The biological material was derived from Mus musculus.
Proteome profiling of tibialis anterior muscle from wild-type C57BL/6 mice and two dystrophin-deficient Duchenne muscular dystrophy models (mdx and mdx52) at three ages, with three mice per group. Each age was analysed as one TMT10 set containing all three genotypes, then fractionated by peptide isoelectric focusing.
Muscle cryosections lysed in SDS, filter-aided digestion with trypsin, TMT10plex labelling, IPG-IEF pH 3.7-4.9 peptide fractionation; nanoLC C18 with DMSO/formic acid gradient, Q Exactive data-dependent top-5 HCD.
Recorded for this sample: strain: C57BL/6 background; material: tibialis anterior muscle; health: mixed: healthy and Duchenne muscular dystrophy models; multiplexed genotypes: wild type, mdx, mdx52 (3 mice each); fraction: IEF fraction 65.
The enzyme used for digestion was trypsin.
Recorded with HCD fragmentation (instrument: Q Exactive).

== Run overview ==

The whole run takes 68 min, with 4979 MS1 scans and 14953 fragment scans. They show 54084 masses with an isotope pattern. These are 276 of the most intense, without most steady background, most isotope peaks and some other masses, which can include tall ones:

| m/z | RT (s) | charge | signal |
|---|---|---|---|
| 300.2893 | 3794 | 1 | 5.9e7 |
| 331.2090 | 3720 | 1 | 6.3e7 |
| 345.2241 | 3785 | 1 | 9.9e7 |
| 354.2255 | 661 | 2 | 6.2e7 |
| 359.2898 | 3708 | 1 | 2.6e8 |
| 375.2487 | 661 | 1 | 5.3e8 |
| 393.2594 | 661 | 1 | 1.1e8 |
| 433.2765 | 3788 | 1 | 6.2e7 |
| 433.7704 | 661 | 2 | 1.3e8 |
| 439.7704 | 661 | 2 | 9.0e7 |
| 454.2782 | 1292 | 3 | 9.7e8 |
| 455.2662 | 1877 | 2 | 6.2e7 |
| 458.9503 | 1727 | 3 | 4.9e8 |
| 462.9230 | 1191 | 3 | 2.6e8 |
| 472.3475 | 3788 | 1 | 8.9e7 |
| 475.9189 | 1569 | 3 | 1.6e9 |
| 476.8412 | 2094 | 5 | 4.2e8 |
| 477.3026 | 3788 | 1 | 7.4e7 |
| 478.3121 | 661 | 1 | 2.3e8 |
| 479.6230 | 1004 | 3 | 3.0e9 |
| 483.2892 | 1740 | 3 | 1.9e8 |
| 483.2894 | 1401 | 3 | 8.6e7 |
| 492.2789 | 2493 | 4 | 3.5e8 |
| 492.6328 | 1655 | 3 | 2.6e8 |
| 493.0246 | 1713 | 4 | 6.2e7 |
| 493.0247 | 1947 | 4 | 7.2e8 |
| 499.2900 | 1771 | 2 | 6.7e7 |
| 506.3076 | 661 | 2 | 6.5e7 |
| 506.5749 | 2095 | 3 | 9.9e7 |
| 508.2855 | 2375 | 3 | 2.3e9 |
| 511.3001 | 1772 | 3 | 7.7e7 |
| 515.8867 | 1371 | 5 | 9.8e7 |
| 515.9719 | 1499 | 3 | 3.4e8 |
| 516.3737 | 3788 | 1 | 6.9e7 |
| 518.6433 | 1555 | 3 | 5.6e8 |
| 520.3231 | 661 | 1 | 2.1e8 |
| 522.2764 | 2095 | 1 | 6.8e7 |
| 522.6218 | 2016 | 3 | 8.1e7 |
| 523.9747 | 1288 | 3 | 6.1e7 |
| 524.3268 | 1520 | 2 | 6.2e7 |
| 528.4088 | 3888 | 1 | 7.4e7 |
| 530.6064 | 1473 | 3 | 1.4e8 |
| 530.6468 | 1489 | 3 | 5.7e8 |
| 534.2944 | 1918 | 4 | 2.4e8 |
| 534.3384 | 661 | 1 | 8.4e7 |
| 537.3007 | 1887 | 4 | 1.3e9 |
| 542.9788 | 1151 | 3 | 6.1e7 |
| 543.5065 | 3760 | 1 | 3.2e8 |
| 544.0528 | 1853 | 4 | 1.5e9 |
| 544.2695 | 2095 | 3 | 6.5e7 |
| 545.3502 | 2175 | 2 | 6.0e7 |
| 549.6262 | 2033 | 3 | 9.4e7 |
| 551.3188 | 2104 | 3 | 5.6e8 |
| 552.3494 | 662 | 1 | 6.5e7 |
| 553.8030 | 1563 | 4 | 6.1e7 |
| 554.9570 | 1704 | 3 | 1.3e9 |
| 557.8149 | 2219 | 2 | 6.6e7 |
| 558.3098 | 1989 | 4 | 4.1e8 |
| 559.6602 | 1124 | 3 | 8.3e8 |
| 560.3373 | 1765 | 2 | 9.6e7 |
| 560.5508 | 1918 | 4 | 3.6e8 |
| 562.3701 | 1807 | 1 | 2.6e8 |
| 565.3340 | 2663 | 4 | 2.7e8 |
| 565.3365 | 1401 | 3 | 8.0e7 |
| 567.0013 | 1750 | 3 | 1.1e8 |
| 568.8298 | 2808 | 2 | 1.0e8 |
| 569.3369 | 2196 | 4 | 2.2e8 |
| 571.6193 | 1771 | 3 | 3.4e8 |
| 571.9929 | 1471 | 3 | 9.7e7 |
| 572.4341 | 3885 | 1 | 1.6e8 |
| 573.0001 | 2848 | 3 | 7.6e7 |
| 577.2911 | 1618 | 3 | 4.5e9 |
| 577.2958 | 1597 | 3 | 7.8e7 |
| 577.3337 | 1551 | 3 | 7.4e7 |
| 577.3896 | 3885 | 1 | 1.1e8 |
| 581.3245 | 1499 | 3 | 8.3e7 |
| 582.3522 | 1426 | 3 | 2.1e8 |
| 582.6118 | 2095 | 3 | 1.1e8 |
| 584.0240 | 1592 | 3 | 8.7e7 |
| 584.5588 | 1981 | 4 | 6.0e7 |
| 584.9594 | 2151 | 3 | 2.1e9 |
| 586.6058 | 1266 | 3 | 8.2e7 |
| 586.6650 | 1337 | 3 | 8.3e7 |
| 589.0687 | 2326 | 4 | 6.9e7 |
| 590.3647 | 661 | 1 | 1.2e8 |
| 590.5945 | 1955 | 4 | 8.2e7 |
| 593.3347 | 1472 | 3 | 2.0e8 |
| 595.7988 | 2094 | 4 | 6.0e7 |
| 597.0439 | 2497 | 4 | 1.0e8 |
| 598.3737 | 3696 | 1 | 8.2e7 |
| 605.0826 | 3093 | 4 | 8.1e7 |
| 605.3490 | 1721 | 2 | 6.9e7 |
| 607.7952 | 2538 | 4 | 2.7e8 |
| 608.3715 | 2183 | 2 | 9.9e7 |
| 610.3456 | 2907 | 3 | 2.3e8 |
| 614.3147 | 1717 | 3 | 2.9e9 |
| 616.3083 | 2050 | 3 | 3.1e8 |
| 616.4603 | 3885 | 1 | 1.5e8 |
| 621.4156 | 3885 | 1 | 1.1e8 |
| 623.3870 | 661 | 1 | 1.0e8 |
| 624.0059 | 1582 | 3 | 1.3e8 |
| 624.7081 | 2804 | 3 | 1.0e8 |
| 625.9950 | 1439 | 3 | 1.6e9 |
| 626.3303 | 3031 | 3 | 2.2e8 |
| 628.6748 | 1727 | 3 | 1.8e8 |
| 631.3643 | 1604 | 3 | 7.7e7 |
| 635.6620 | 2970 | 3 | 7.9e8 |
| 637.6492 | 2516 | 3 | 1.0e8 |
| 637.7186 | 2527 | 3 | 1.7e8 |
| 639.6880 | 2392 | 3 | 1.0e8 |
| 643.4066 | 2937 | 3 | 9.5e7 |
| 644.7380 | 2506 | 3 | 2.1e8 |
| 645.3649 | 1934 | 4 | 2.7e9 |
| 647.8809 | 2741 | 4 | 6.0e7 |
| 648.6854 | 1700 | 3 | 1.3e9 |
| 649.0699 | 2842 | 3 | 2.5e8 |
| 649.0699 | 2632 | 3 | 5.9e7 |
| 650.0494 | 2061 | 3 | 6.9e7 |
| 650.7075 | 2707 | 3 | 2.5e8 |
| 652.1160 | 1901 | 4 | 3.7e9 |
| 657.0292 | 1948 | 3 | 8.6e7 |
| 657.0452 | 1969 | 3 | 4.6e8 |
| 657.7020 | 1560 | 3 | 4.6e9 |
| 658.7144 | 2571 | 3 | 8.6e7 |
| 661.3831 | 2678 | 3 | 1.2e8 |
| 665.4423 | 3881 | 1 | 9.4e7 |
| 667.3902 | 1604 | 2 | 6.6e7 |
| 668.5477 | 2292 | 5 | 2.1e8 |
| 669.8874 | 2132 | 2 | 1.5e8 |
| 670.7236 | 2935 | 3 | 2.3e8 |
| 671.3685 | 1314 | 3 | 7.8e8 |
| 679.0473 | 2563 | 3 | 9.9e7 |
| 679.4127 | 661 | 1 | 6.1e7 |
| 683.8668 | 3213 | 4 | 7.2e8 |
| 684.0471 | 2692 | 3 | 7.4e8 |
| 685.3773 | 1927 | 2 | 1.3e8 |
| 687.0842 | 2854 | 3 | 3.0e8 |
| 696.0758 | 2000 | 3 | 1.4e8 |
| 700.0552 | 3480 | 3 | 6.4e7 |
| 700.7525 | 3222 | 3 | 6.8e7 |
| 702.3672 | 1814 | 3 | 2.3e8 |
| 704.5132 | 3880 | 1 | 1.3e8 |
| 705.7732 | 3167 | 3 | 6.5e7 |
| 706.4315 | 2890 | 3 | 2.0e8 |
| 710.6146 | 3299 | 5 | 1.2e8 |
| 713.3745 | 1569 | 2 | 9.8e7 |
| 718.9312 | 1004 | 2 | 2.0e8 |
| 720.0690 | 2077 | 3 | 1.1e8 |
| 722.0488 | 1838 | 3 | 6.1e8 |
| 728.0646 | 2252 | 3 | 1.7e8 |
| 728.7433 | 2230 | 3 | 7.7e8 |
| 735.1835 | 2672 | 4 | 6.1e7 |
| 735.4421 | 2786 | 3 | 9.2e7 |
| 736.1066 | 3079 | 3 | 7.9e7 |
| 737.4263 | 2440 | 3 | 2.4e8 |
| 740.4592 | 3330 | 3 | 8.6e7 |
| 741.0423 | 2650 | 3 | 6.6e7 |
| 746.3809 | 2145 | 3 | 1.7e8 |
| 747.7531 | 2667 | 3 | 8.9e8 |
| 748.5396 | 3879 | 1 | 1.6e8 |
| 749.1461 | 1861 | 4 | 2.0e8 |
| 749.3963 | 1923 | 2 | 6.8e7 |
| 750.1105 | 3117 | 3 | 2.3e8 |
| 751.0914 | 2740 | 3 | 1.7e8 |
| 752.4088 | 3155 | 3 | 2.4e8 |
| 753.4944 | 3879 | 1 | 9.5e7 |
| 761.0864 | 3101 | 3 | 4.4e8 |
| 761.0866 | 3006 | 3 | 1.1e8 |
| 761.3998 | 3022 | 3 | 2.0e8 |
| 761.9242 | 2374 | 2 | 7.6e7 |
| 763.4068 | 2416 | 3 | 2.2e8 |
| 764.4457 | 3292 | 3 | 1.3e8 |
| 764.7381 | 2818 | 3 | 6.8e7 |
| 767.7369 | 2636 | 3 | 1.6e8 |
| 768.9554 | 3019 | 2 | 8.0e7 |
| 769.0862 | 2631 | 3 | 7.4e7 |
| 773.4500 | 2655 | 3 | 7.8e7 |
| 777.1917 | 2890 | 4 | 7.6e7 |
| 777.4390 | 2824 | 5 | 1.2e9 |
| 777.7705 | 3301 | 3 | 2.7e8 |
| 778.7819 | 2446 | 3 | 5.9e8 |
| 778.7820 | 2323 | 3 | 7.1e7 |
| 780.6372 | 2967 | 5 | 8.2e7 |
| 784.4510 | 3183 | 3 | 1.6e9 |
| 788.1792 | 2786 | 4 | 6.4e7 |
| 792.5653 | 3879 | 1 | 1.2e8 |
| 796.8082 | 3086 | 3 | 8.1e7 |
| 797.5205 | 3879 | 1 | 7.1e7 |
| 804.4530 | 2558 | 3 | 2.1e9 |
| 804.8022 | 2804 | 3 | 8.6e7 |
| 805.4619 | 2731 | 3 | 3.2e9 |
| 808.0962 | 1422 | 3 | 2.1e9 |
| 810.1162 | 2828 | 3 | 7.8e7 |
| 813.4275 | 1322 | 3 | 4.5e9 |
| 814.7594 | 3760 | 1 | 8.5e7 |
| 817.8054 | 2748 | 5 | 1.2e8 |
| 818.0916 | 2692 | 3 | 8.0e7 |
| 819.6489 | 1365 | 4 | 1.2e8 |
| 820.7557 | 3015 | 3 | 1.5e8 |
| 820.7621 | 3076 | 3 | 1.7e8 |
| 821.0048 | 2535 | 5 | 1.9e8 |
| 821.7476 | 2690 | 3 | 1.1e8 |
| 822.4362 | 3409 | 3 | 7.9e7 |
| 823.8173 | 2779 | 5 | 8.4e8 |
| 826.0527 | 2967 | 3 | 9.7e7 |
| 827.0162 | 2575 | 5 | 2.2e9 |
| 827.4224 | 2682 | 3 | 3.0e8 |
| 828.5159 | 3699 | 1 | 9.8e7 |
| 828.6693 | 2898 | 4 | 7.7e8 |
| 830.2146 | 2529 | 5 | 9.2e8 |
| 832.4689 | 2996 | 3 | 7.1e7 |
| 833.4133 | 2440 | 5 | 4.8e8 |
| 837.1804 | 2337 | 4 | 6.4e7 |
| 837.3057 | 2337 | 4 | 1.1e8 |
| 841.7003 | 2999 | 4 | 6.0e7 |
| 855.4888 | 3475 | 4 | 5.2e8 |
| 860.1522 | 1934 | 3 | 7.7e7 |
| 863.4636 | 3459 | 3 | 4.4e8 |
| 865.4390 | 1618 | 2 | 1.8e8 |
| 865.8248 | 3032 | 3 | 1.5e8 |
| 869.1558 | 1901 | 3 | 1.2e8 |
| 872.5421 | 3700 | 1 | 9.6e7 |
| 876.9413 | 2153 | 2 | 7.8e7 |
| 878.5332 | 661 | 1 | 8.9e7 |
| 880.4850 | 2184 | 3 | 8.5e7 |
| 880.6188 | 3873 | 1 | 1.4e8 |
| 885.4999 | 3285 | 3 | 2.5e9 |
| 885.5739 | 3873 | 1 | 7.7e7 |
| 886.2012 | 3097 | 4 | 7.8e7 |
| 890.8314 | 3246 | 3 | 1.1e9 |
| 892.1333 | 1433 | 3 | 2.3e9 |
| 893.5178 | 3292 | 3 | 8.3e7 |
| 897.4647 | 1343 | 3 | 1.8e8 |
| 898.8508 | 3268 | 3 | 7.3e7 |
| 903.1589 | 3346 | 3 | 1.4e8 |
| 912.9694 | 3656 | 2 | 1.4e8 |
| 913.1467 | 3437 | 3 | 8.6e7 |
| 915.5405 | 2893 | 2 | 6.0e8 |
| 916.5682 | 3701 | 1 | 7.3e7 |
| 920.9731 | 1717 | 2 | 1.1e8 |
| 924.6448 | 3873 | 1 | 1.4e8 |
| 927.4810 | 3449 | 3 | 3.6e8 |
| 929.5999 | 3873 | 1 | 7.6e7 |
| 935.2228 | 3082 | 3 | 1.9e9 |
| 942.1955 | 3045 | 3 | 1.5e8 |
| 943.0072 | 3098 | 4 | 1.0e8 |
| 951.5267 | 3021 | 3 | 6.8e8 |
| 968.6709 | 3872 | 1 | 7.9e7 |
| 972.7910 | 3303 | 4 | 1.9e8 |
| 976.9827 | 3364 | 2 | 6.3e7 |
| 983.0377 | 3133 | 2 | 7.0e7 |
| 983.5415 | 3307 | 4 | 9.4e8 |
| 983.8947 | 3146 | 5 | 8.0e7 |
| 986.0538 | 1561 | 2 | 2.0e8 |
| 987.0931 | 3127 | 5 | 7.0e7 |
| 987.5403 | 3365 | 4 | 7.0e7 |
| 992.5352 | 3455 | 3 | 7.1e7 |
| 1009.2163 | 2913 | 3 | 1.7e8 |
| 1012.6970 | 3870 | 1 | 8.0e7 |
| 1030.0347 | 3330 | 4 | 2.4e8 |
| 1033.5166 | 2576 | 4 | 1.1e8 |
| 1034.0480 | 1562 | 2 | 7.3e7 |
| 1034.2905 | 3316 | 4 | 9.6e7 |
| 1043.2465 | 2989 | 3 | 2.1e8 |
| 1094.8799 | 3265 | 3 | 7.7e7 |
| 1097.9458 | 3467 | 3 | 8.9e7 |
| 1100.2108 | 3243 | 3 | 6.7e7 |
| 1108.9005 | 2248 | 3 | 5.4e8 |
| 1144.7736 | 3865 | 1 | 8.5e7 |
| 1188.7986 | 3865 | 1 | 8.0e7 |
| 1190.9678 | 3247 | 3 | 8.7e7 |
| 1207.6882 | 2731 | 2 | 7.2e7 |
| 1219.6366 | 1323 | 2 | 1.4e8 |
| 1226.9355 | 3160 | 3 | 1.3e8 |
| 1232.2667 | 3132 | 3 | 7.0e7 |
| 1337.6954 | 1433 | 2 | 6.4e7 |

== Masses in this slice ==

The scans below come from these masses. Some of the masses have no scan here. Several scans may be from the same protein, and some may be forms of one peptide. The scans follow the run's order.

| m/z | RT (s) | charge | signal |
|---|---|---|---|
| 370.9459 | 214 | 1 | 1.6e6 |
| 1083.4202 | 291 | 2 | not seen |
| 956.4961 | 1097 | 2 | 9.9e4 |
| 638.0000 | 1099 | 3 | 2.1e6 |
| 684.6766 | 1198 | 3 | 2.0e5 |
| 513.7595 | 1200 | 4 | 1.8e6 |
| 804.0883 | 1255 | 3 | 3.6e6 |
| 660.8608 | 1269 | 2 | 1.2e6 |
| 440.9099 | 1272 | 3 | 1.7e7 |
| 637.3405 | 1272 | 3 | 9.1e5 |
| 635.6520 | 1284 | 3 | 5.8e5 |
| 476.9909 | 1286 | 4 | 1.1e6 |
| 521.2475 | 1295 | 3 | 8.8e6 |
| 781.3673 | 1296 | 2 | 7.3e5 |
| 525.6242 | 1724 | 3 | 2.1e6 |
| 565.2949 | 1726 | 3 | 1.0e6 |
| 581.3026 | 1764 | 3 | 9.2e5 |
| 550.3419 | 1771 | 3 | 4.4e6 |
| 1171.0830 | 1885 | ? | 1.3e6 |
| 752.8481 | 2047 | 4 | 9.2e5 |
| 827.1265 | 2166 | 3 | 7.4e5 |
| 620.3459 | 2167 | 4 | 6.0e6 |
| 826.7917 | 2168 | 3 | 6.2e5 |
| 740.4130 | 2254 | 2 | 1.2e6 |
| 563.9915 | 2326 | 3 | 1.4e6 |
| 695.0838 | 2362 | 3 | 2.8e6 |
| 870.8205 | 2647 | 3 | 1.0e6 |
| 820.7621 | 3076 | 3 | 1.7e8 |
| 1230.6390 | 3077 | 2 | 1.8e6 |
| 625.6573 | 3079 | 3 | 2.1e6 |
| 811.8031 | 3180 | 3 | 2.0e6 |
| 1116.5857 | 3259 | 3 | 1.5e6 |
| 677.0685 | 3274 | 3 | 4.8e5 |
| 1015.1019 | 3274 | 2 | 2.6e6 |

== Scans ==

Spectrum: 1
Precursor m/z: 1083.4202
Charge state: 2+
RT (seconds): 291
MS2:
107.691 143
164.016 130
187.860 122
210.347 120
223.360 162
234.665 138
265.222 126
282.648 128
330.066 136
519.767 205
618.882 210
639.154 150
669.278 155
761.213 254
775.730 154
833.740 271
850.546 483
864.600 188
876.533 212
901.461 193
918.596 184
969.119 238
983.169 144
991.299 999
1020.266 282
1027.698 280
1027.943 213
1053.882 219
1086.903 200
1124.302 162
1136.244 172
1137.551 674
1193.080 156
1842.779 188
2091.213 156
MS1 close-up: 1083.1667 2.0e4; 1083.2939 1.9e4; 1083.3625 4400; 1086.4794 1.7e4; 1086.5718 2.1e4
Best candidate: no reliable match

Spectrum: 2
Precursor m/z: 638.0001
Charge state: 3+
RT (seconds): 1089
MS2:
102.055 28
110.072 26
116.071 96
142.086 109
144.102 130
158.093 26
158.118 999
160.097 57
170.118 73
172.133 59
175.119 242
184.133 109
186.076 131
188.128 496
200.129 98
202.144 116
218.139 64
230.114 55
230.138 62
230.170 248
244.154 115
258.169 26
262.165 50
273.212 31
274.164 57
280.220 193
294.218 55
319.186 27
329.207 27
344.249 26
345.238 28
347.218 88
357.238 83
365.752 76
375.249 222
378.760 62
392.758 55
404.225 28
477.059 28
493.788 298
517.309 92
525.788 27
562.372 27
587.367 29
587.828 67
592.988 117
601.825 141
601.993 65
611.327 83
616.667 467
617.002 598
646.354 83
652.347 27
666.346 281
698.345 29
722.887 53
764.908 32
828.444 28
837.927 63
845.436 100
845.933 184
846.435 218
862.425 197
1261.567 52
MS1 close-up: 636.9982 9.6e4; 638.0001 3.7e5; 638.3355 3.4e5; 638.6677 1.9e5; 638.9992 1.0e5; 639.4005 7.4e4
Best candidate: [TMT6plex]-K[TMT6plex]M[Oxidation]NSDSEELTQR
Reliability: 85%
Protein: Utrophin (Utrn, E9Q6R7)
Interpreted peaks: 617.002 prec-CH4SO+++ 13C; 616.667 prec-CH4SO+++; 230.170 intact tag; 175.119 y1; 862.425 y7; 517.309 y4; 646.354 y5; 294.218 b1++; 1261.567 y11-CH4SO; 698.345 b8++; 404.225 y3; 102.055 E immonium; 525.788 b5++; 158.093 y1-NH3

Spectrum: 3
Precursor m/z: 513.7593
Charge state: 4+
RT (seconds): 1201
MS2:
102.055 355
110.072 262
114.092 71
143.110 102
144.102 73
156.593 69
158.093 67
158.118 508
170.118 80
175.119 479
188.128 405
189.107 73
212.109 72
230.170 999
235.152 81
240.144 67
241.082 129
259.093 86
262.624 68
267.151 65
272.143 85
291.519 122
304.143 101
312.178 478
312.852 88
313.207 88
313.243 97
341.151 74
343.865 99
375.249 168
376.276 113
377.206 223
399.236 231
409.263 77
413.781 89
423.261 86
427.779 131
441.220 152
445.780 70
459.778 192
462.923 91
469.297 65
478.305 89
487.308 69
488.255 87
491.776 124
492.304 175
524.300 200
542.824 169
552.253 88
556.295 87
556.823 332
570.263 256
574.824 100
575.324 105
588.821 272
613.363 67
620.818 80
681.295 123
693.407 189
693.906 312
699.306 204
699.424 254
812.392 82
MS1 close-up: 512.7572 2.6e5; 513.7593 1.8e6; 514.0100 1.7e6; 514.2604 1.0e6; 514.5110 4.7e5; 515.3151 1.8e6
Best candidate: [TMT6plex]-M[Oxidation]M[Oxidation]TK[TMT6plex]EELEEEHR
Reliability: 99%
Protein: Matrix-remodeling-associated protein 7 (Mxra7, Q9CZH7)
Interpreted peaks: 230.170 intact tag; 175.119 y1; 312.178 y2; 102.055 E immonium; 110.072 H immonium; 570.263 y4; 377.206 b1; 699.306 y5; 441.220 y3; 491.776 b4++; 681.295 y5-H2O; 552.253 y4-H2O; 556.295 b5++; 812.392 y6; 620.818 b6++; 341.151 y5-H2O++; 212.109 y3-H2O++; 156.593 y2++; 158.093 y1-NH3

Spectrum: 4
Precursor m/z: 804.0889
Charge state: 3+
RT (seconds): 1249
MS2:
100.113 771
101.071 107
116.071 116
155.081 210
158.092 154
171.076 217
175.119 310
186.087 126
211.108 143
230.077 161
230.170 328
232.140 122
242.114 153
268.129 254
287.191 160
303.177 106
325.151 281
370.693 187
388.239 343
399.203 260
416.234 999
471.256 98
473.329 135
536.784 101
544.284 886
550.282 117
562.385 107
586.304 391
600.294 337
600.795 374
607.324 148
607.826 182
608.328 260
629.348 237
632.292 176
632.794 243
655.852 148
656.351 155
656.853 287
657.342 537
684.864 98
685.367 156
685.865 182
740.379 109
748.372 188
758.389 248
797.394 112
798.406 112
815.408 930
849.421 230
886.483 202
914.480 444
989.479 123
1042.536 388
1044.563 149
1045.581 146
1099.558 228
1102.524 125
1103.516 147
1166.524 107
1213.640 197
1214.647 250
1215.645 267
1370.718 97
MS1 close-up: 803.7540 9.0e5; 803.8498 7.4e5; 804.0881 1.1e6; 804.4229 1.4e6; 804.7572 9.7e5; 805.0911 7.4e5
Best candidate: [TMT6plex]-GETGP[Oxidation]AGPQGAP[Oxidation]GPAGEEGK[TMT6plex]R
Reliability: 35%
Protein: Collagen alpha-1(II) chain (Col2a1, P28481), if the peptide is right
Interpreted peaks: 416.234 b2; 815.408 b7; 388.239 a2; 230.170 intact tag; 175.119 y1; 268.129 internal-P[Oxidation]GP; 758.389 b6; 685.865 y12++; 287.191 b1; 158.092 y1-NH3; 242.114 internal-GP[Oxidation]A; 797.394 b7-H2O; 740.379 b6-H2O; 101.071 Q immonium; 1370.718 y12

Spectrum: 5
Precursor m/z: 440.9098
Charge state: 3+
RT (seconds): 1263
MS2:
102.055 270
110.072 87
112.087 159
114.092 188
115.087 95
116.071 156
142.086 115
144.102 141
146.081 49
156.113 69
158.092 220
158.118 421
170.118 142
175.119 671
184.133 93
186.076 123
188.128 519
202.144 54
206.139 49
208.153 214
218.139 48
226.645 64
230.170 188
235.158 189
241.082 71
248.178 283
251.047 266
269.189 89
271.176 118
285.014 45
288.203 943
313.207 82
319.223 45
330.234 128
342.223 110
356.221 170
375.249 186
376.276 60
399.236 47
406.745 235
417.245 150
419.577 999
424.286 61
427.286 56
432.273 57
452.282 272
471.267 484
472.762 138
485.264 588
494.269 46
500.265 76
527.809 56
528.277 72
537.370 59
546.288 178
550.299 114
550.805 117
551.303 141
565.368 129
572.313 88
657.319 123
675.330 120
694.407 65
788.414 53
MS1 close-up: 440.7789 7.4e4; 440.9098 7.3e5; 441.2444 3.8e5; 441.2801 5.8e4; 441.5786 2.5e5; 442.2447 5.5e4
Best candidate: [TMT6plex]-M[Oxidation]RIEEEIR
Reliability: 99%
Protein: Plectin (Plec, Q9QXS1)
Interpreted peaks: 419.577 prec-CH4SO+++; 288.203 y2; 175.119 y1; 102.055 E immonium; 158.092 y1-NH3; 230.170 intact tag; 546.288 y4; 112.087 R-NH3 immonium; 417.245 y3; 472.762 y7++; 657.319 y5-H2O; 675.330 y5; 271.176 y2-NH3; 528.277 y4-H2O; 788.414 y6; 399.236 y3-H2O

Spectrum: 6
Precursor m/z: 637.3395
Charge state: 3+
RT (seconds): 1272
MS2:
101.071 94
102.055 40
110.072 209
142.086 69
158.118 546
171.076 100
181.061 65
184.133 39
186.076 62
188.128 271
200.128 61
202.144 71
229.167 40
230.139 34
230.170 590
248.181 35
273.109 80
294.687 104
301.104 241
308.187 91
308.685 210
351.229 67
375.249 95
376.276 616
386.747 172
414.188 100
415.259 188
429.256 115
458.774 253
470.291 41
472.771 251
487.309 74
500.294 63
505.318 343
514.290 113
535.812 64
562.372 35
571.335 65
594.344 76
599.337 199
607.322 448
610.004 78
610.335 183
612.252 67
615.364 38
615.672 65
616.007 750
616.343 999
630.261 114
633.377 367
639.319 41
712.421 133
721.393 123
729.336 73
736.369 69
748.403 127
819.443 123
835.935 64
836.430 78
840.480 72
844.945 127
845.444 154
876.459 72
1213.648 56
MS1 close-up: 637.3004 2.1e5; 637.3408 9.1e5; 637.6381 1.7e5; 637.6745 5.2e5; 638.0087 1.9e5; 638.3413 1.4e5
Best candidate: [TMT6plex]-TRELQSM[Oxidation]ADQEK[TMT6plex]
Reliability: 99%
Protein: Pyrroline-5-carboxylate reductase 2 (Pycr2, Q922Q4)
Interpreted peaks: 616.343 prec-CH4SO+++ 13C; 616.007 prec-CH4SO+++; 376.276 y1; 230.170 intact tag; 633.377 y3; 505.318 y2; 472.771 b6++; 308.685 b3++; 599.337 b3-NH3; 712.421 b4-NH3; 748.403 y4; 819.443 y5; 429.256 b5++; 101.071 Q immonium; 308.187 y3-H2O++; 487.309 y2-H2O; 840.480 b5-NH3; 639.319 b9++; 470.291 b2-NH3; 102.055 E immonium; 615.364 y3-H2O

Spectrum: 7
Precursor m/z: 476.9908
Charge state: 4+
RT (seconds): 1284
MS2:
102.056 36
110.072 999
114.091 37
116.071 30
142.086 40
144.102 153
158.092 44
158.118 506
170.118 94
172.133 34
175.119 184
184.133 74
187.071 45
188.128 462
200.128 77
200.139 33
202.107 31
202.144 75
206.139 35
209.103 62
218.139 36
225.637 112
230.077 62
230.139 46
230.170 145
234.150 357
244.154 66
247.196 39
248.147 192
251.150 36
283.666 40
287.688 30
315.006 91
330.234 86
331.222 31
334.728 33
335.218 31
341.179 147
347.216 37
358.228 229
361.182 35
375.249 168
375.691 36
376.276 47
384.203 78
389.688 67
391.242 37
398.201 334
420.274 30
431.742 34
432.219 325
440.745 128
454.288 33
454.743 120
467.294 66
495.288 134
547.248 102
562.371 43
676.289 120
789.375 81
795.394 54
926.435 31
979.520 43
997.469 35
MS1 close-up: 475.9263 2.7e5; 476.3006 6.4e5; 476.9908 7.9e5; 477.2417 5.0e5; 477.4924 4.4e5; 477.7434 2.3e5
Best candidate: [TMT6plex]-QHADNIAHLEDAGER
Reliability: 99%
Protein: Tripartite motif-containing protein 14 (Trim14, Q8BVW3)
Interpreted peaks: 110.072 H immonium; 398.201 b5++; 432.219 y4; 358.228 b1; 248.147 b2++; 175.119 y1; 341.179 b4++; 230.170 intact tag; 495.288 b2; 454.743 b6++; 676.289 y6; 547.248 y5; 330.234 a1; 789.375 y7; 389.688 b5-NH3++; 467.294 a2; 209.103 internal-HA; 230.077 internal-DN; 795.394 b5; 187.071 internal-AD; 158.092 y1-NH3; 979.520 b7; 283.666 b3++; 251.150 internal-HL; 102.056 E immonium; 997.469 y9; 361.182 y3; 926.435 y8

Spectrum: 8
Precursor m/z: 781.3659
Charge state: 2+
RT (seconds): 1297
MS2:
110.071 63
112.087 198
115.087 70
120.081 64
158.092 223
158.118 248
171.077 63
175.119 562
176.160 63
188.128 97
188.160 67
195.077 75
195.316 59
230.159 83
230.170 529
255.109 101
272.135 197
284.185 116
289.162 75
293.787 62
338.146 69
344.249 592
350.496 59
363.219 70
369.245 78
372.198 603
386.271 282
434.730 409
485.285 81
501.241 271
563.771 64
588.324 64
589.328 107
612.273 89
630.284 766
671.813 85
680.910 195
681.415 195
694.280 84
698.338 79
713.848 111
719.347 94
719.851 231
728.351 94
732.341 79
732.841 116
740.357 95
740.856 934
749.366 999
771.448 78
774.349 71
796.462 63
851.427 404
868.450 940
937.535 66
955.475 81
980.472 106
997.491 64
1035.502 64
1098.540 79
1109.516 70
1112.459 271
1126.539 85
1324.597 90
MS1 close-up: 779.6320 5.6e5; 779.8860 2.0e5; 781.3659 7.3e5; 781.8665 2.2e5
Best candidate: [TMT6plex]-RGYFDEEM[Oxidation]NR
Reliability: 99%
Protein: Plectin (Plec, Q9QXS1)
Interpreted peaks: 749.366 prec-CH4SO++; 868.450 b5; 630.284 y5-CH4SO; 372.198 y3-CH4SO; 175.119 y1; 230.170 intact tag; 434.730 b5++; 851.427 b5-NH3; 386.271 b1; 501.241 y4-CH4SO; 1112.459 y9-CH4SO; 158.092 y1-NH3; 112.087 R-NH3 immonium; 272.135 y2-NH3; 589.328 b3-NH3; 980.472 b6-NH3; 1126.539 b7; 694.280 y5; 1098.540 a7; 289.162 y2; 1109.516 b7-NH3; 563.771 b7++; 120.081 F immonium; 997.491 b6

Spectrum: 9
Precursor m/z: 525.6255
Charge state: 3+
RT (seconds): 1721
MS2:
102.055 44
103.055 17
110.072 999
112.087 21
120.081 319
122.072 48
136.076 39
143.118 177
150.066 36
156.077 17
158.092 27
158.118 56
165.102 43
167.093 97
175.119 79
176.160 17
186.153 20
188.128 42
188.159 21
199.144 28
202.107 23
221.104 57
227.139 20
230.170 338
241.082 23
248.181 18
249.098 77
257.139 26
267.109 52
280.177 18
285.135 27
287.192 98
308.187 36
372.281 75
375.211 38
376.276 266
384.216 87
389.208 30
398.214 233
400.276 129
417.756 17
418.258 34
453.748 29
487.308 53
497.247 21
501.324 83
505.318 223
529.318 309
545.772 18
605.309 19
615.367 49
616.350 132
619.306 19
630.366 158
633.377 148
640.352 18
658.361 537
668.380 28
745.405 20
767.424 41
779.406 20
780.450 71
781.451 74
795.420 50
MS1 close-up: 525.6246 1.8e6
Best candidate: [TMT6plex]-GLEEHFQEK[TMT6plex]
Reliability: 99%
Protein: Alpha-protein kinase 2 (Alpk2, Q91ZB0)
Interpreted peaks: 110.072 H immonium; 658.361 b4; 230.170 intact tag; 120.081 F immonium; 529.318 b3; 376.276 y1; 398.214 b5++; 505.318 y2; 630.366 a4; 633.377 y3; 616.350 y3-NH3; 400.276 b2; 287.192 b1; 501.324 a3; 249.098 internal-EH-H2O; 372.281 a2; 780.450 y4; 487.308 y2-H2O; 267.109 internal-EH; 795.420 b5; 615.367 y3-H2O; 102.055 E immonium; 767.424 a5; 308.187 y3-H2O++; 389.208 b5-H2O++; 285.135 internal-HF; 257.139 internal-HF-CO; 640.352 b4-H2O

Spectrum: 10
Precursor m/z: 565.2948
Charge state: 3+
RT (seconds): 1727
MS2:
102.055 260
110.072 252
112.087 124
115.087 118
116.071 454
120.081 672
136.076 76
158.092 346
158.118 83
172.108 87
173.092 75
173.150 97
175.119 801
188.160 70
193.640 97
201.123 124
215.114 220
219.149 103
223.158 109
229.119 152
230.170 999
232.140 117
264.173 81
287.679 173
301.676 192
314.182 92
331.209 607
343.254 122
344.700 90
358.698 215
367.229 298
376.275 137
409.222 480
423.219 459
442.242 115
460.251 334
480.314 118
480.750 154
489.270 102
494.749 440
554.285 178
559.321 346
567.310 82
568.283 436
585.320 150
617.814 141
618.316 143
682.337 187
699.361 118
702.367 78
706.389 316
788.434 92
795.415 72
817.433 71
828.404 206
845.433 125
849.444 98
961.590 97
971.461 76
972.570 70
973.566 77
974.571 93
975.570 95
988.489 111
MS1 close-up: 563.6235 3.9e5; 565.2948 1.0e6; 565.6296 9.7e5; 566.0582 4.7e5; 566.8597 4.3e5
Best candidate: [TMT6plex]-RSENEE[Methyl]FVEVGR
Reliability: 90%
Protein: cAMP-dependent protein kinase type I-alpha regulatory subunit (Prkar1a, Q9DBC7)
Interpreted peaks: 230.170 intact tag; 175.119 y1; 120.081 F immonium; 331.209 y3; 423.219 b5++; 494.749 b6++; 568.283 b7++; 158.092 y1-NH3; 559.321 y5; 460.251 y4; 706.389 y6; 102.055 E immonium; 215.114 y2-NH3; 358.698 b4++; 828.404 b5-NH3; 301.676 b3++; 682.337 b9++; 229.119 internal-VE; 585.320 b3-NH3; 618.316 b8++ 13C; 617.814 b8++; 845.433 b5; 201.123 internal-VE-CO; 112.087 R-NH3 immonium; 699.361 b4-NH3; 232.140 y2; 442.242 y4-H2O; 988.489 b6; 849.444 y7; 193.640 b1++; 314.182 y3-NH3; 971.461 b6-NH3; 817.433 a5

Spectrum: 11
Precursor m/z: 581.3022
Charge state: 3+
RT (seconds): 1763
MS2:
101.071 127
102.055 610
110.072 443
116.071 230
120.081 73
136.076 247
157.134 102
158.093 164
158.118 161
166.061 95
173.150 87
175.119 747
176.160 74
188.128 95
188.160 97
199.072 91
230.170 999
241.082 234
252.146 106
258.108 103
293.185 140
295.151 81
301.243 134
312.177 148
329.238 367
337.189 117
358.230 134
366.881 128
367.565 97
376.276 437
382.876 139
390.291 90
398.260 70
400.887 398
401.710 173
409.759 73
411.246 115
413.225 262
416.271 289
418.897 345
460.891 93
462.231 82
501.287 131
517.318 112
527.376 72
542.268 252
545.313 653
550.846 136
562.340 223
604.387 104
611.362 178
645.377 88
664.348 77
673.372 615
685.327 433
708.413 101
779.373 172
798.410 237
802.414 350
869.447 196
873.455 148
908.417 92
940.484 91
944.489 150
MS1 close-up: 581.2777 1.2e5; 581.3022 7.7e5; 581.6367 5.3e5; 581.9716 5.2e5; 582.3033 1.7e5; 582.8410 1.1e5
Best candidate: [TMT6plex]-VSEQEAALE[Methyl]ETHR
Reliability: 90%
Protein: Dystrophin (Dmd, P11531)
Interpreted peaks: 230.170 intact tag; 175.119 y1; 545.313 b3; 673.372 b4; 102.055 E immonium; 110.072 H immonium; 685.327 y5; 329.238 b1; 802.414 b5; 416.271 b2; 413.225 y3; 542.268 y4; 798.410 y6; 869.447 y7; 158.093 y1-NH3; 944.489 b7; 312.177 y2; 873.455 b6; 301.243 a1; 101.071 Q immonium; 517.318 a3; 258.108 internal-EQ; 940.484 y8; 645.377 a4; 462.231 y8-NH3++; 295.151 y2-NH3; 398.260 b2-H2O

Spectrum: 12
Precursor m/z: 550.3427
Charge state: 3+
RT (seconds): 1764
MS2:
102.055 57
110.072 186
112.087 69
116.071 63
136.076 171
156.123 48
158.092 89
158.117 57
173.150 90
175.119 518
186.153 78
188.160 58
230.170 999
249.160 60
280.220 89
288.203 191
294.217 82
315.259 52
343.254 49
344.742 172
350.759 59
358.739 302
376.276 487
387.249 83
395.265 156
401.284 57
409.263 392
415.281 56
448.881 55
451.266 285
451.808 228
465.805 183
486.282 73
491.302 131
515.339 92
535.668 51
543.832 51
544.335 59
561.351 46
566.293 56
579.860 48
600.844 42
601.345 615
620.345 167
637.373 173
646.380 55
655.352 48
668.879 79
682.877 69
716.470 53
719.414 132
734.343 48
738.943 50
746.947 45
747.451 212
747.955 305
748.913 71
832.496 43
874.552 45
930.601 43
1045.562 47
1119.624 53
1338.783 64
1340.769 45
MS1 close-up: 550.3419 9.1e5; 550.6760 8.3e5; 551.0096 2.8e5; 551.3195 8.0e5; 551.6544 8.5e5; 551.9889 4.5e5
Best candidate: [TMT6plex]-K[TMT6plex]ETLVEDK[TMT6plex]
Reliability: 99%
Protein: Dystrophin (Dmd, P11531)
Interpreted peaks: 230.170 intact tag; 376.276 y1; 409.263 b3++; 358.739 b2++; 465.805 b4++; 637.373 b7++; 620.345 y3; 719.414 y4; 491.302 y2; 515.339 b5++; 294.217 b1++; 544.335 prec-H2O+++; 102.055 E immonium; 716.470 b2; 579.860 b6++; 1045.562 y7-NH3; 832.496 y5; 930.601 b4

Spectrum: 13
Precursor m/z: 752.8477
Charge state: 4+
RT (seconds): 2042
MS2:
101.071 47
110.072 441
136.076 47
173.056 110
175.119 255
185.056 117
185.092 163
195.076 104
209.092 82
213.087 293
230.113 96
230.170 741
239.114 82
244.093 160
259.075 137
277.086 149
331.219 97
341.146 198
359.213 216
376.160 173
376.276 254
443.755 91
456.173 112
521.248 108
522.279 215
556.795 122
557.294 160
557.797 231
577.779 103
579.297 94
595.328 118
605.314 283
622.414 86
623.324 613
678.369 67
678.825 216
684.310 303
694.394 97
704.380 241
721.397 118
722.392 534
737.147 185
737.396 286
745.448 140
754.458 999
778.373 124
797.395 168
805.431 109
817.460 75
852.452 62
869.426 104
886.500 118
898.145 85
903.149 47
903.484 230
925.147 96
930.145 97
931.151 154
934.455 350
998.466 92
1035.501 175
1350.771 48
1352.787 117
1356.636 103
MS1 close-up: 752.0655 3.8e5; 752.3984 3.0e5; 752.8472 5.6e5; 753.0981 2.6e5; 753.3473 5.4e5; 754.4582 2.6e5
Best candidate: [TMT6plex]-EYTVM[Oxidation]EPDQDGAAPSHTHIYQW[Dioxidation]R
Reliability: 90%
Protein: Nidogen-1 (Nid1, P10493)
Interpreted peaks: 230.170 intact tag; 623.324 b3; 722.392 b4; 110.072 H immonium; 934.455 y6; 684.310 y4; 213.087 internal-PD; 605.314 b3-H2O; 175.119 y1; 704.380 b4-H2O; 678.825 y10++; 359.213 b1; 522.279 b2; 341.146 internal-PDQ; 1035.501 y7; 376.160 y2-NH3; 797.395 y5; 185.092 internal-PS; 244.093 internal-DQ; 277.086 internal-M[Oxidation]E; 259.075 internal-M[Oxidation]E-H2O; 778.373 y13++; 595.328 a3; 456.173 internal-PDQD; 173.056 internal-DG; 805.431 b5-CH4SO; 521.248 y3; 869.426 b5; 577.779 y8-H2O++; 1356.636 y10; 331.219 a1; 694.394 a4; 998.466 b6; 239.114 internal-HT; 101.071 Q immonium; 136.076 Y immonium

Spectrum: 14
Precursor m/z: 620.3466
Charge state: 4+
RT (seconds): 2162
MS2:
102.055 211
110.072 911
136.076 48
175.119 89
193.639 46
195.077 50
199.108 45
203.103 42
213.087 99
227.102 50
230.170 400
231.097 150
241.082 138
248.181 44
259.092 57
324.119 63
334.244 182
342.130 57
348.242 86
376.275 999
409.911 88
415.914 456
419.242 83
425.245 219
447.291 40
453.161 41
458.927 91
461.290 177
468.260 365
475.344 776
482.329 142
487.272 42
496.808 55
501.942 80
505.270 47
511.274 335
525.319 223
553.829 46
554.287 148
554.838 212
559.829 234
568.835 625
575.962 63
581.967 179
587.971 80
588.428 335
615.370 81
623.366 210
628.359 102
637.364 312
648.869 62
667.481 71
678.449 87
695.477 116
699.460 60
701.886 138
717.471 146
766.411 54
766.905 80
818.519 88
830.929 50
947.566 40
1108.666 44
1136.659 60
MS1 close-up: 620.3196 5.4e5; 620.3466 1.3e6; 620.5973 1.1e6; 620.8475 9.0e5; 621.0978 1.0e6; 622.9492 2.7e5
Best candidate: [TMT6plex]-RLPVPEAGSHEEETELVK[TMT6plex]
Reliability: 99%
Protein: Torsin-1A-interacting protein 2 (Tor1aip2, Q8BYU6)
Interpreted peaks: 376.275 y1; 110.072 H immonium; 475.344 y2; 568.835 b9++; 230.170 intact tag; 468.260 b11+++; 511.274 b12+++; 588.428 y3; 637.364 b10++; 559.829 b9-H2O++; 525.319 b8++; 425.245 b10+++; 102.055 E immonium; 461.290 b6++; 231.097 internal-ET; 554.287 b13+++; 717.471 y4; 482.329 b2-NH3; 241.082 internal-EE-H2O; 701.886 b11++; 695.477 b4; 628.359 b10-H2O++; 213.087 internal-ET-H2O; 818.519 y5; 678.449 b4-NH3; 348.242 b4++; 587.971 b14+++; 667.481 a4; 1136.659 b9; 699.460 y4-H2O; 259.092 internal-EE; 496.808 b7++; 766.411 b12++; 227.102 internal-PE; 830.929 b13++; 193.639 b1++; 199.108 internal-PE-CO; 1108.666 a9; 203.103 internal-ET-CO; 947.566 y6

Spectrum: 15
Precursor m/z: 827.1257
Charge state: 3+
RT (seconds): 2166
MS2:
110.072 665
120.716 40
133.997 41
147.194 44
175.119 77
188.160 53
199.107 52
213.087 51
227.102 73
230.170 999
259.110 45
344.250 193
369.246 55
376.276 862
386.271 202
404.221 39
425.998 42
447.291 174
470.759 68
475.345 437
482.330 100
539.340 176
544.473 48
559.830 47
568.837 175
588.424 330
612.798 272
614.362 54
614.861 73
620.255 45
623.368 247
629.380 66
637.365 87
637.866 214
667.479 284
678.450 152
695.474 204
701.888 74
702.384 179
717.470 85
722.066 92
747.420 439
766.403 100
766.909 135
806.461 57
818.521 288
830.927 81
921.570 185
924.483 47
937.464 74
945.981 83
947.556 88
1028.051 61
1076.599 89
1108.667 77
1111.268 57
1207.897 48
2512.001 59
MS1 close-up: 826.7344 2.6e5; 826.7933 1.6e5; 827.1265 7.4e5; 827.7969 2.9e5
Best candidate: [TMT6plex]-RLPVPEAGSHEEETELVK[TMT6plex] with an M+1 precursor
Reliability: 99%
Protein: Torsin-1A-interacting protein 2 (Tor1aip2, Q8BYU6)
Interpreted peaks: 230.170 intact tag; 376.276 y1; 110.072 H immonium; 475.345 y2; 588.424 y3; 818.521 y5; 667.479 a4; 637.866 b10++ 13C; 695.474 b4; 386.271 b1; 921.570 b6; 702.384 b11++ 13C; 568.837 b9++; 678.450 b4-NH3; 766.909 b12++ 13C; 482.330 b2-NH3; 766.403 b12++; 1076.599 y7; 947.556 y6; 637.365 b10++; 717.470 y4; 945.981 b15++; 830.927 b13++; 701.888 b11++; 937.464 b15-NH3++; 227.102 internal-PE; 199.107 internal-PE-CO; 559.830 b9-H2O++

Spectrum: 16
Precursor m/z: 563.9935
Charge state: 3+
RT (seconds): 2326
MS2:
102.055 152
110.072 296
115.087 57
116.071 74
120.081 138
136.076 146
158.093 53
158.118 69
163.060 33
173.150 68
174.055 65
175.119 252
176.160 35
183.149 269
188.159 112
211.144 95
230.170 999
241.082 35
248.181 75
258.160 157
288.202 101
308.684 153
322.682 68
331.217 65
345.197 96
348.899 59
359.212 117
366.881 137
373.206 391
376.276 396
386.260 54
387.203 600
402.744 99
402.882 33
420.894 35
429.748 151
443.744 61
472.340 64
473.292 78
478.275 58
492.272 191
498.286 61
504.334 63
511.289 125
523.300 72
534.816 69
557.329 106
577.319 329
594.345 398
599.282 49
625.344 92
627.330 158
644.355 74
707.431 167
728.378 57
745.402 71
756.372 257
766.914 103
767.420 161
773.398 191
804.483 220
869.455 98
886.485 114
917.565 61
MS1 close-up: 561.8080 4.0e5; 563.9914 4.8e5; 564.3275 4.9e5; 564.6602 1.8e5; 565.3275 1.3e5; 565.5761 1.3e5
Best candidate: [TMT6plex]-EREELPIW[Dioxidation]K[TMT6plex]
Reliability: 90%
Protein: Putative pre-mRNA-splicing factor ATP-dependent RNA helicase DHX32 (Dhx32, Q8BZS9)
Interpreted peaks: 230.170 intact tag; 387.203 b4++; 594.345 y2; 376.276 y1; 577.319 y2-NH3; 183.149 internal-LP-CO; 756.372 b4-NH3; 804.483 y4; 492.272 b6++; 773.398 b4; 707.431 y3; 627.330 b3-NH3; 258.160 b2++; 102.055 E immonium; 359.212 b1; 886.485 b5; 402.744 y4++; 869.455 b5-NH3; 211.144 internal-LP; 644.355 b3; 745.402 a4; 322.682 b3++; 331.217 a1; 443.744 b5++; 498.286 b2-NH3; 917.565 y5

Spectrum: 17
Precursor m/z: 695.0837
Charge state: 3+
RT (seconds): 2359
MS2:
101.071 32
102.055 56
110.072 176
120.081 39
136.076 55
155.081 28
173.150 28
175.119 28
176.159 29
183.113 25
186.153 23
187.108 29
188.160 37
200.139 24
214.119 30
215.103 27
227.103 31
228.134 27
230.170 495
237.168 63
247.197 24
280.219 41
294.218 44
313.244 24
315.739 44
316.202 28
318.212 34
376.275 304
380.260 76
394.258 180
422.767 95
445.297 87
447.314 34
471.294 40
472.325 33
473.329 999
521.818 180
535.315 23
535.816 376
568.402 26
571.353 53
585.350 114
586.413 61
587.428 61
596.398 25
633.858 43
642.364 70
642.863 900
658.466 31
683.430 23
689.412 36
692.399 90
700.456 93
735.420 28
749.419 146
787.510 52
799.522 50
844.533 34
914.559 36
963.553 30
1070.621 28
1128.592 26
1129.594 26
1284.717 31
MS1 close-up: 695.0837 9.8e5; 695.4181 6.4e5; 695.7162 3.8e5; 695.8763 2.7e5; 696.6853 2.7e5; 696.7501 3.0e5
Best candidate: [TMT6plex]-K[TMT6plex]AEGPEVDVNLPK[TMT6plex]
Reliability: 99%
Protein: AHNAK nucleoprotein (Ahnak, E9Q616)
Interpreted peaks: 473.329 y2; 642.863 b8++; 230.170 intact tag; 535.816 b6++; 376.275 y1; 394.258 b3++; 749.419 b10++; 585.350 b7++; 422.767 b4++; 700.456 y4; 692.399 b9++; 237.168 y2++; 587.428 b1; 586.413 y3; 102.055 E immonium; 787.510 b3; 799.522 y5; 294.218 b1++; 633.858 b8-H2O++; 471.294 b5++; 914.559 y6; 689.412 prec-NH3+++; 844.533 b4; 227.103 internal-PE; 1284.717 b8; 658.466 b2; 214.119 internal-VN; 187.108 internal-VD-CO; 1070.621 b6; 155.081 internal-GP; 215.103 internal-VD; 228.134 internal-NL; 568.402 y3-H2O; 200.139 internal-NL-CO; 683.430 y4-NH3

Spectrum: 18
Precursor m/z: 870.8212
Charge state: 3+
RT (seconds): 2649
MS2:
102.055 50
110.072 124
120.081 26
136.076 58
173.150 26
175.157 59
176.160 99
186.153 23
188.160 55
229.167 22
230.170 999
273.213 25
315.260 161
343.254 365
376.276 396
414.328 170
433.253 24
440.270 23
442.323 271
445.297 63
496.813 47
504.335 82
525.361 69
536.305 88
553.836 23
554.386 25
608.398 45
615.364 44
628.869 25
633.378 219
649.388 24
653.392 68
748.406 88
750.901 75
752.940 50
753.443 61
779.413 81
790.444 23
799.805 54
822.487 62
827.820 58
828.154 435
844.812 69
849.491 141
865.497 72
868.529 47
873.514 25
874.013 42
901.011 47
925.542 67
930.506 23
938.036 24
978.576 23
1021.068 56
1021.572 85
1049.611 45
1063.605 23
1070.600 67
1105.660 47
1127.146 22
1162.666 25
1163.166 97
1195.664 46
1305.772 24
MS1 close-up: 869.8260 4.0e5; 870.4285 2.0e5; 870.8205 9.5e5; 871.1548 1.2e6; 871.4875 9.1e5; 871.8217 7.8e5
Best candidate: [TMT6plex]-LVM[Oxidation]M[Oxidation]EQIAQSLK[TMT6plex]DEQK[TMT6plex]
Reliability: 99%
Protein: Conserved oligomeric Golgi complex subunit 3 (Cog3, Q8CI04)
Interpreted peaks: 230.170 intact tag; 376.276 y1; 343.254 b1; 442.323 b2; 633.378 y3; 414.328 a2; 315.260 a1; 849.491 prec-CH4SO+++; 748.406 y4; 504.335 y2; 525.361 b3-CH4SO; 653.392 y7++; 753.443 y9++ 13C; 752.940 y9++; 102.055 E immonium; 1105.660 y5; 615.364 y3-H2O; 874.013 y11++ 13C; 873.514 y11++; 938.036 y12++; 1305.772 y7

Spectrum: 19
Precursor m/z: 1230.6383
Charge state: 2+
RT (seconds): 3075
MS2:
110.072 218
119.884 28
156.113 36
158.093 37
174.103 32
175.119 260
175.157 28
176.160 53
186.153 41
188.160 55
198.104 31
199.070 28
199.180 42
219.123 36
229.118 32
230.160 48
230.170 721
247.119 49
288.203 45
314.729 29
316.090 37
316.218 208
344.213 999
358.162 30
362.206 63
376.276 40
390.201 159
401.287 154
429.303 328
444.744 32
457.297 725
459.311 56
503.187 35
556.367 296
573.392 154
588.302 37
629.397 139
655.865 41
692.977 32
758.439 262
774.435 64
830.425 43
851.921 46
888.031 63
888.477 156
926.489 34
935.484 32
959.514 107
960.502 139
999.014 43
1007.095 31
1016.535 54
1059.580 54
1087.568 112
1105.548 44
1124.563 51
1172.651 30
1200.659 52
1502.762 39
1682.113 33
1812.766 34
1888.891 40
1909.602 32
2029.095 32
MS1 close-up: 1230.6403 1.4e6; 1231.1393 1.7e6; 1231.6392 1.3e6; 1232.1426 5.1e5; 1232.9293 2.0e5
Best candidate: [TMT6plex]-NLVW[Dioxidation]NAGALHYSDEVEIIR
Reliability: 90%
Protein: Collagen alpha-1(VI) chain (Col6a1, Q04857)
Interpreted peaks: 344.213 b1; 457.297 b2; 230.170 intact tag; 429.303 a2; 556.367 b3; 758.439 y6; 175.119 y1; 110.072 H immonium; 316.218 a1; 888.477 b5; 401.287 y3; 629.397 y5; 960.502 y8; 1087.568 b8; 959.514 b6; 774.435 b4; 1016.535 b7; 1059.580 a8; 1200.659 b9; 851.921 b13++; 288.203 y2; 1105.548 y9-H2O; 158.093 y1-NH3; 503.187 internal-HYSD; 229.118 internal-EV; 358.162 internal-EVE

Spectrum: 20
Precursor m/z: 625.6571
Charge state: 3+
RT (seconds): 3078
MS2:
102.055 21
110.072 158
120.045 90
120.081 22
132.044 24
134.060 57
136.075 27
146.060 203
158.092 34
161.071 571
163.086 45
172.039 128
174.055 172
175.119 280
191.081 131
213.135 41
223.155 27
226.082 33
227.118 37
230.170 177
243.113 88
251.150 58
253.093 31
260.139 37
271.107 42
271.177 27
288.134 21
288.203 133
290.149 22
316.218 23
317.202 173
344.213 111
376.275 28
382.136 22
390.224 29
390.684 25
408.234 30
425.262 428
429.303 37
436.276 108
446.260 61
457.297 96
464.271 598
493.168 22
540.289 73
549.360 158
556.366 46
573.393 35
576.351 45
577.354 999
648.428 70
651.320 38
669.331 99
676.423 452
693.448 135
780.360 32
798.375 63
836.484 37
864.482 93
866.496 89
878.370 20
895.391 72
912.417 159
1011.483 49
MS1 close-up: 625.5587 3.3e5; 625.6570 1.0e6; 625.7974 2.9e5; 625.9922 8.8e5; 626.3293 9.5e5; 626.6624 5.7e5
Best candidate: unidentified

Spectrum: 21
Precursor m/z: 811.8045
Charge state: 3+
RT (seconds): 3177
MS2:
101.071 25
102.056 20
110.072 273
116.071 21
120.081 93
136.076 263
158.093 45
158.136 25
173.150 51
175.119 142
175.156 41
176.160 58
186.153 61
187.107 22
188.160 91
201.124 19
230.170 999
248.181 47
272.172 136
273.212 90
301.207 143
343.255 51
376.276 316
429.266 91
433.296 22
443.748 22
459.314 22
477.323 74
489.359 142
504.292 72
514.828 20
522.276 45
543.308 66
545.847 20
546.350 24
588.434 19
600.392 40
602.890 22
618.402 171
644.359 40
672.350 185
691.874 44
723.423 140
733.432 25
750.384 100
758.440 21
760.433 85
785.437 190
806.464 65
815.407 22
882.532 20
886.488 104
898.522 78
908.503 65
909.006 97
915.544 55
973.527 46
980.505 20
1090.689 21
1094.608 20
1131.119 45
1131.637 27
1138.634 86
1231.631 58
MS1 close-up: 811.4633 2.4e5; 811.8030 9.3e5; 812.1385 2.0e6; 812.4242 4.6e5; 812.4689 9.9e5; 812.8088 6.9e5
Best candidate: [TMT6plex]-AQNELIW[Dioxidation]NIK[TMT6plex]DELK[TMT6plex]
Reliability: 85%
Protein: Poly [ADP-ribose] polymerase (Parp1, Q921K2)
Interpreted peaks: 230.170 intact tag; 376.276 y1; 785.437 b5; 672.350 b4; 618.402 y3; 301.207 b1; 489.359 y2; 909.006 b11++ 13C; 429.266 b2; 273.212 a1; 898.522 b6; 543.308 b3; 908.503 b11++; 600.392 y3-H2O; 644.359 a4; 733.432 y4; 101.071 Q immonium; 546.350 y5++ 13C; 1090.689 y5; 545.847 y5++; 102.056 E immonium

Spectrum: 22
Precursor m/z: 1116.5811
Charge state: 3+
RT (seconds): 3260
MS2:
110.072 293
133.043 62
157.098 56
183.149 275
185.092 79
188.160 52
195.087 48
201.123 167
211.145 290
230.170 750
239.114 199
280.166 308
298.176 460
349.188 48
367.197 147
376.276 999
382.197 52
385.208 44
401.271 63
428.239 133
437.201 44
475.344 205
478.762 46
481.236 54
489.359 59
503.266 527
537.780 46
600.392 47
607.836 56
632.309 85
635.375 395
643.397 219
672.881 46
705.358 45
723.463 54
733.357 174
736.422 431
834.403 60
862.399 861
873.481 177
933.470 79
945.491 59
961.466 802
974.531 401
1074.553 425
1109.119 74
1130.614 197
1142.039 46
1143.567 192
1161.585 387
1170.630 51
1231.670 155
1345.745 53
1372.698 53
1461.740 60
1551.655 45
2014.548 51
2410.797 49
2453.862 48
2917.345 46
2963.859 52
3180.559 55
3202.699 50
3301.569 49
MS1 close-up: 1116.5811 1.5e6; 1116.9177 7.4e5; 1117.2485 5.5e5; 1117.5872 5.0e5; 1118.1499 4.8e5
Best candidate: [TMT6plex]-GTDETEVISPLSPLSSC[Carbamidomethyl]LTGVTHTC[Carbamidomethyl]VK[TMT6plex] with an M+1 precursor
Reliability: 99%
Protein: Alpha-protein kinase 2 (Alpk2, Q91ZB0)
Interpreted peaks: 376.276 y1; 862.399 b6; 961.466 b7; 230.170 intact tag; 503.266 b3; 298.176 internal-ISP; 736.422 y4; 1074.553 b8; 974.531 y6; 635.375 y3; 1161.585 b9; 280.166 internal-ISP-H2O; 110.072 H immonium; 211.145 internal-PL; 183.149 internal-PL-CO; 475.344 y2; 239.114 internal-TH; 1130.614 y8; 1143.567 b9-H2O; 873.481 y5; 733.357 b5; 201.123 internal-IS; 1231.670 y9; 428.239 y5-H2O++; 632.309 b4; 933.470 a7; 185.092 internal-SP; 133.043 C(cam) immonium; 834.403 a6; 157.098 internal-GV; 478.762 y6-H2O++; 672.881 y10++; 705.358 a5; 385.208 internal-SPLS

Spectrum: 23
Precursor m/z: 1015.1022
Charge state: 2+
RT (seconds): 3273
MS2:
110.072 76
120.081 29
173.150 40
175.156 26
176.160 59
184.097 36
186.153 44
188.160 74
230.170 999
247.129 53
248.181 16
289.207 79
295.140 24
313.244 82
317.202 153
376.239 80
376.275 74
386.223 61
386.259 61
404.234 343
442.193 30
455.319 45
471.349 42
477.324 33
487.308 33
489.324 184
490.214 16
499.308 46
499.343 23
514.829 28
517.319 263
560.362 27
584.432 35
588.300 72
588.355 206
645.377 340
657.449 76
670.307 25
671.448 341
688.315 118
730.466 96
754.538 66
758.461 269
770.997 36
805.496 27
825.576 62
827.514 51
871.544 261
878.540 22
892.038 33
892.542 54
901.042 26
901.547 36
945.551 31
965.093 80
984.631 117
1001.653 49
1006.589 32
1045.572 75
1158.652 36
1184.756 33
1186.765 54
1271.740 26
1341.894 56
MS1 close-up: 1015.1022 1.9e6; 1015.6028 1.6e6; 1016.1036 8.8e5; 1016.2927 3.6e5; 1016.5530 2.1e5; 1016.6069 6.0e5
Best candidate: [TMT6plex]-SSIAGLLLK[Succinyl]PTNEK[TMT6plex]
Reliability: 90%
Protein: Plectin (Plec, Q9QXS1)
Interpreted peaks: 230.170 intact tag; 404.234 b2; 645.377 b5; 758.461 b6; 517.319 b3; 871.544 b7; 588.355 b4; 489.324 a3; 317.202 b1; 984.631 b8; 730.466 a6; 376.239 a2; 289.207 a1; 1045.572 y6; 376.275 y1; 386.223 b2-H2O; 499.308 b3-H2O; 1158.652 y7; 487.308 y2-H2O; 1006.589 prec-NH3++; 442.193 internal-PTNE; 560.362 a4; 1271.740 y8

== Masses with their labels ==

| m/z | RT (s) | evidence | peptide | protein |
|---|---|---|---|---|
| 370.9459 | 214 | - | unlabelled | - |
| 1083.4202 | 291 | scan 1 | unlabelled | - |
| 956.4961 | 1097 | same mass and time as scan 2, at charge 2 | [TMT6plex]-K[TMT6plex]M[Oxidation]NSDSEELTQR | Utrn |
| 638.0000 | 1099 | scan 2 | [TMT6plex]-K[TMT6plex]M[Oxidation]NSDSEELTQR | Utrn |
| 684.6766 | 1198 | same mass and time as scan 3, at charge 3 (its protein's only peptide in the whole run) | [TMT6plex]-M[Oxidation]M[Oxidation]TK[TMT6plex]EELEEEHR | Mxra7 (rests on one peptide) |
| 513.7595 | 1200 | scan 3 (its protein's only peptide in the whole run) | [TMT6plex]-M[Oxidation]M[Oxidation]TK[TMT6plex]EELEEEHR | Mxra7 (rests on one peptide) |
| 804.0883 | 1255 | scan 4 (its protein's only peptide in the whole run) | [TMT6plex]-GETGP[Oxidation]AGPQGAP[Oxidation]GPAGEEGK[TMT6plex]R (only a guess) | Col2a1, if the peptide is right (rests on one peptide) |
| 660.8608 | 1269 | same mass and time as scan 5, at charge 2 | [TMT6plex]-M[Oxidation]RIEEEIR | Plec |
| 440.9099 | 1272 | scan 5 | [TMT6plex]-M[Oxidation]RIEEEIR | Plec |
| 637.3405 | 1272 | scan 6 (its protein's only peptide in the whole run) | [TMT6plex]-TRELQSM[Oxidation]ADQEK[TMT6plex] | Pycr2 (rests on one peptide) |
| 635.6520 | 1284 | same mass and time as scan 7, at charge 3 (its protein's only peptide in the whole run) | [TMT6plex]-QHADNIAHLEDAGER | Trim14 (rests on one peptide) |
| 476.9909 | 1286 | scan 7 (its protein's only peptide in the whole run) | [TMT6plex]-QHADNIAHLEDAGER | Trim14 (rests on one peptide) |
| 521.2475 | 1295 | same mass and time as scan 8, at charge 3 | [TMT6plex]-RGYFDEEM[Oxidation]NR | Plec |
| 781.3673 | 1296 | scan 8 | [TMT6plex]-RGYFDEEM[Oxidation]NR | Plec |
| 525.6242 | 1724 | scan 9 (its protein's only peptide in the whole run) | [TMT6plex]-GLEEHFQEK[TMT6plex] | Alpk2 (rests on one peptide) |
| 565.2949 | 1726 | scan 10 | [TMT6plex]-RSENEE[Methyl]FVEVGR | Prkar1a |
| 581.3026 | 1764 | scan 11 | [TMT6plex]-VSEQEAALE[Methyl]ETHR | Dmd |
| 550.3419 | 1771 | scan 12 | [TMT6plex]-K[TMT6plex]ETLVEDK[TMT6plex] | Dmd |
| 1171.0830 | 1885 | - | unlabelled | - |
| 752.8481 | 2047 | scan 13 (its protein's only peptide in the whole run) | [TMT6plex]-EYTVM[Oxidation]EPDQDGAAPSHTHIYQW[Dioxidation]R | Nid1 (rests on one peptide) |
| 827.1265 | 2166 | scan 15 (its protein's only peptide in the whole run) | [TMT6plex]-RLPVPEAGSHEEETELVK[TMT6plex] with an M+1 precursor | Tor1aip2 (rests on one peptide) |
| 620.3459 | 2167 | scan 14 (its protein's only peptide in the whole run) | [TMT6plex]-RLPVPEAGSHEEETELVK[TMT6plex] | Tor1aip2 (rests on one peptide) |
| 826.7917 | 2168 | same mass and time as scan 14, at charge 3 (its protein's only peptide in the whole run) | [TMT6plex]-RLPVPEAGSHEEETELVK[TMT6plex] | Tor1aip2 (rests on one peptide) |
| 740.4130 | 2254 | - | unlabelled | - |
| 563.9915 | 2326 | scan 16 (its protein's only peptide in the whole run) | [TMT6plex]-EREELPIW[Dioxidation]K[TMT6plex] | Dhx32 (rests on one peptide) |
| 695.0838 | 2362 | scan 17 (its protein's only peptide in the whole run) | [TMT6plex]-K[TMT6plex]AEGPEVDVNLPK[TMT6plex] | Ahnak (rests on one peptide) |
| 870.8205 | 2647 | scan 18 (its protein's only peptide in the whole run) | [TMT6plex]-LVM[Oxidation]M[Oxidation]EQIAQSLK[TMT6plex]DEQK[TMT6plex] | Cog3 (rests on one peptide) |
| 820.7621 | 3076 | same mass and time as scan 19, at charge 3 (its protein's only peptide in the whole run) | [TMT6plex]-NLVW[Dioxidation]NAGALHYSDEVEIIR | Col6a1 (rests on one peptide) |
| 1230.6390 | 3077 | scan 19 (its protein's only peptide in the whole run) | [TMT6plex]-NLVW[Dioxidation]NAGALHYSDEVEIIR | Col6a1 (rests on one peptide) |
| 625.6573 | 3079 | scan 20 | unlabelled | - |
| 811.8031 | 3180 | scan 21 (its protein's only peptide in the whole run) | [TMT6plex]-AQNELIW[Dioxidation]NIK[TMT6plex]DELK[TMT6plex] | Parp1 (rests on one peptide) |
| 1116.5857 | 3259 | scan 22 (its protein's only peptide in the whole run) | [TMT6plex]-GTDETEVISPLSPLSSC[Carbamidomethyl]LTGVTHTC[Carbamidomethyl]VK[TMT6plex] with an M+1 precursor | Alpk2 (rests on one peptide) |
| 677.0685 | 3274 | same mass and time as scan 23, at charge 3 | [TMT6plex]-SSIAGLLLK[Succinyl]PTNEK[TMT6plex] | Plec |
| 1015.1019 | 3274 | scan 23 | [TMT6plex]-SSIAGLLLK[Succinyl]PTNEK[TMT6plex] | Plec |

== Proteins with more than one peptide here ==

- Scans 5, 8 and 23: 3 peptides of Plectin (Plec, Q9QXS1). These scans cover residues 1593-1600, 2840-2853 and 2976-2985 of its 4691 residues.
- Scans 9 and 22: 2 peptides of Alpha-protein kinase 2 (Alpk2, Q91ZB0). These scans cover residues 1092-1100 and 1503-1529 of its 2144 residues.
- Scans 11 and 12: 2 peptides of Dystrophin (Dmd, P11531). These scans cover residues 1647-1654 and 2670-2682 of its 3678 residues.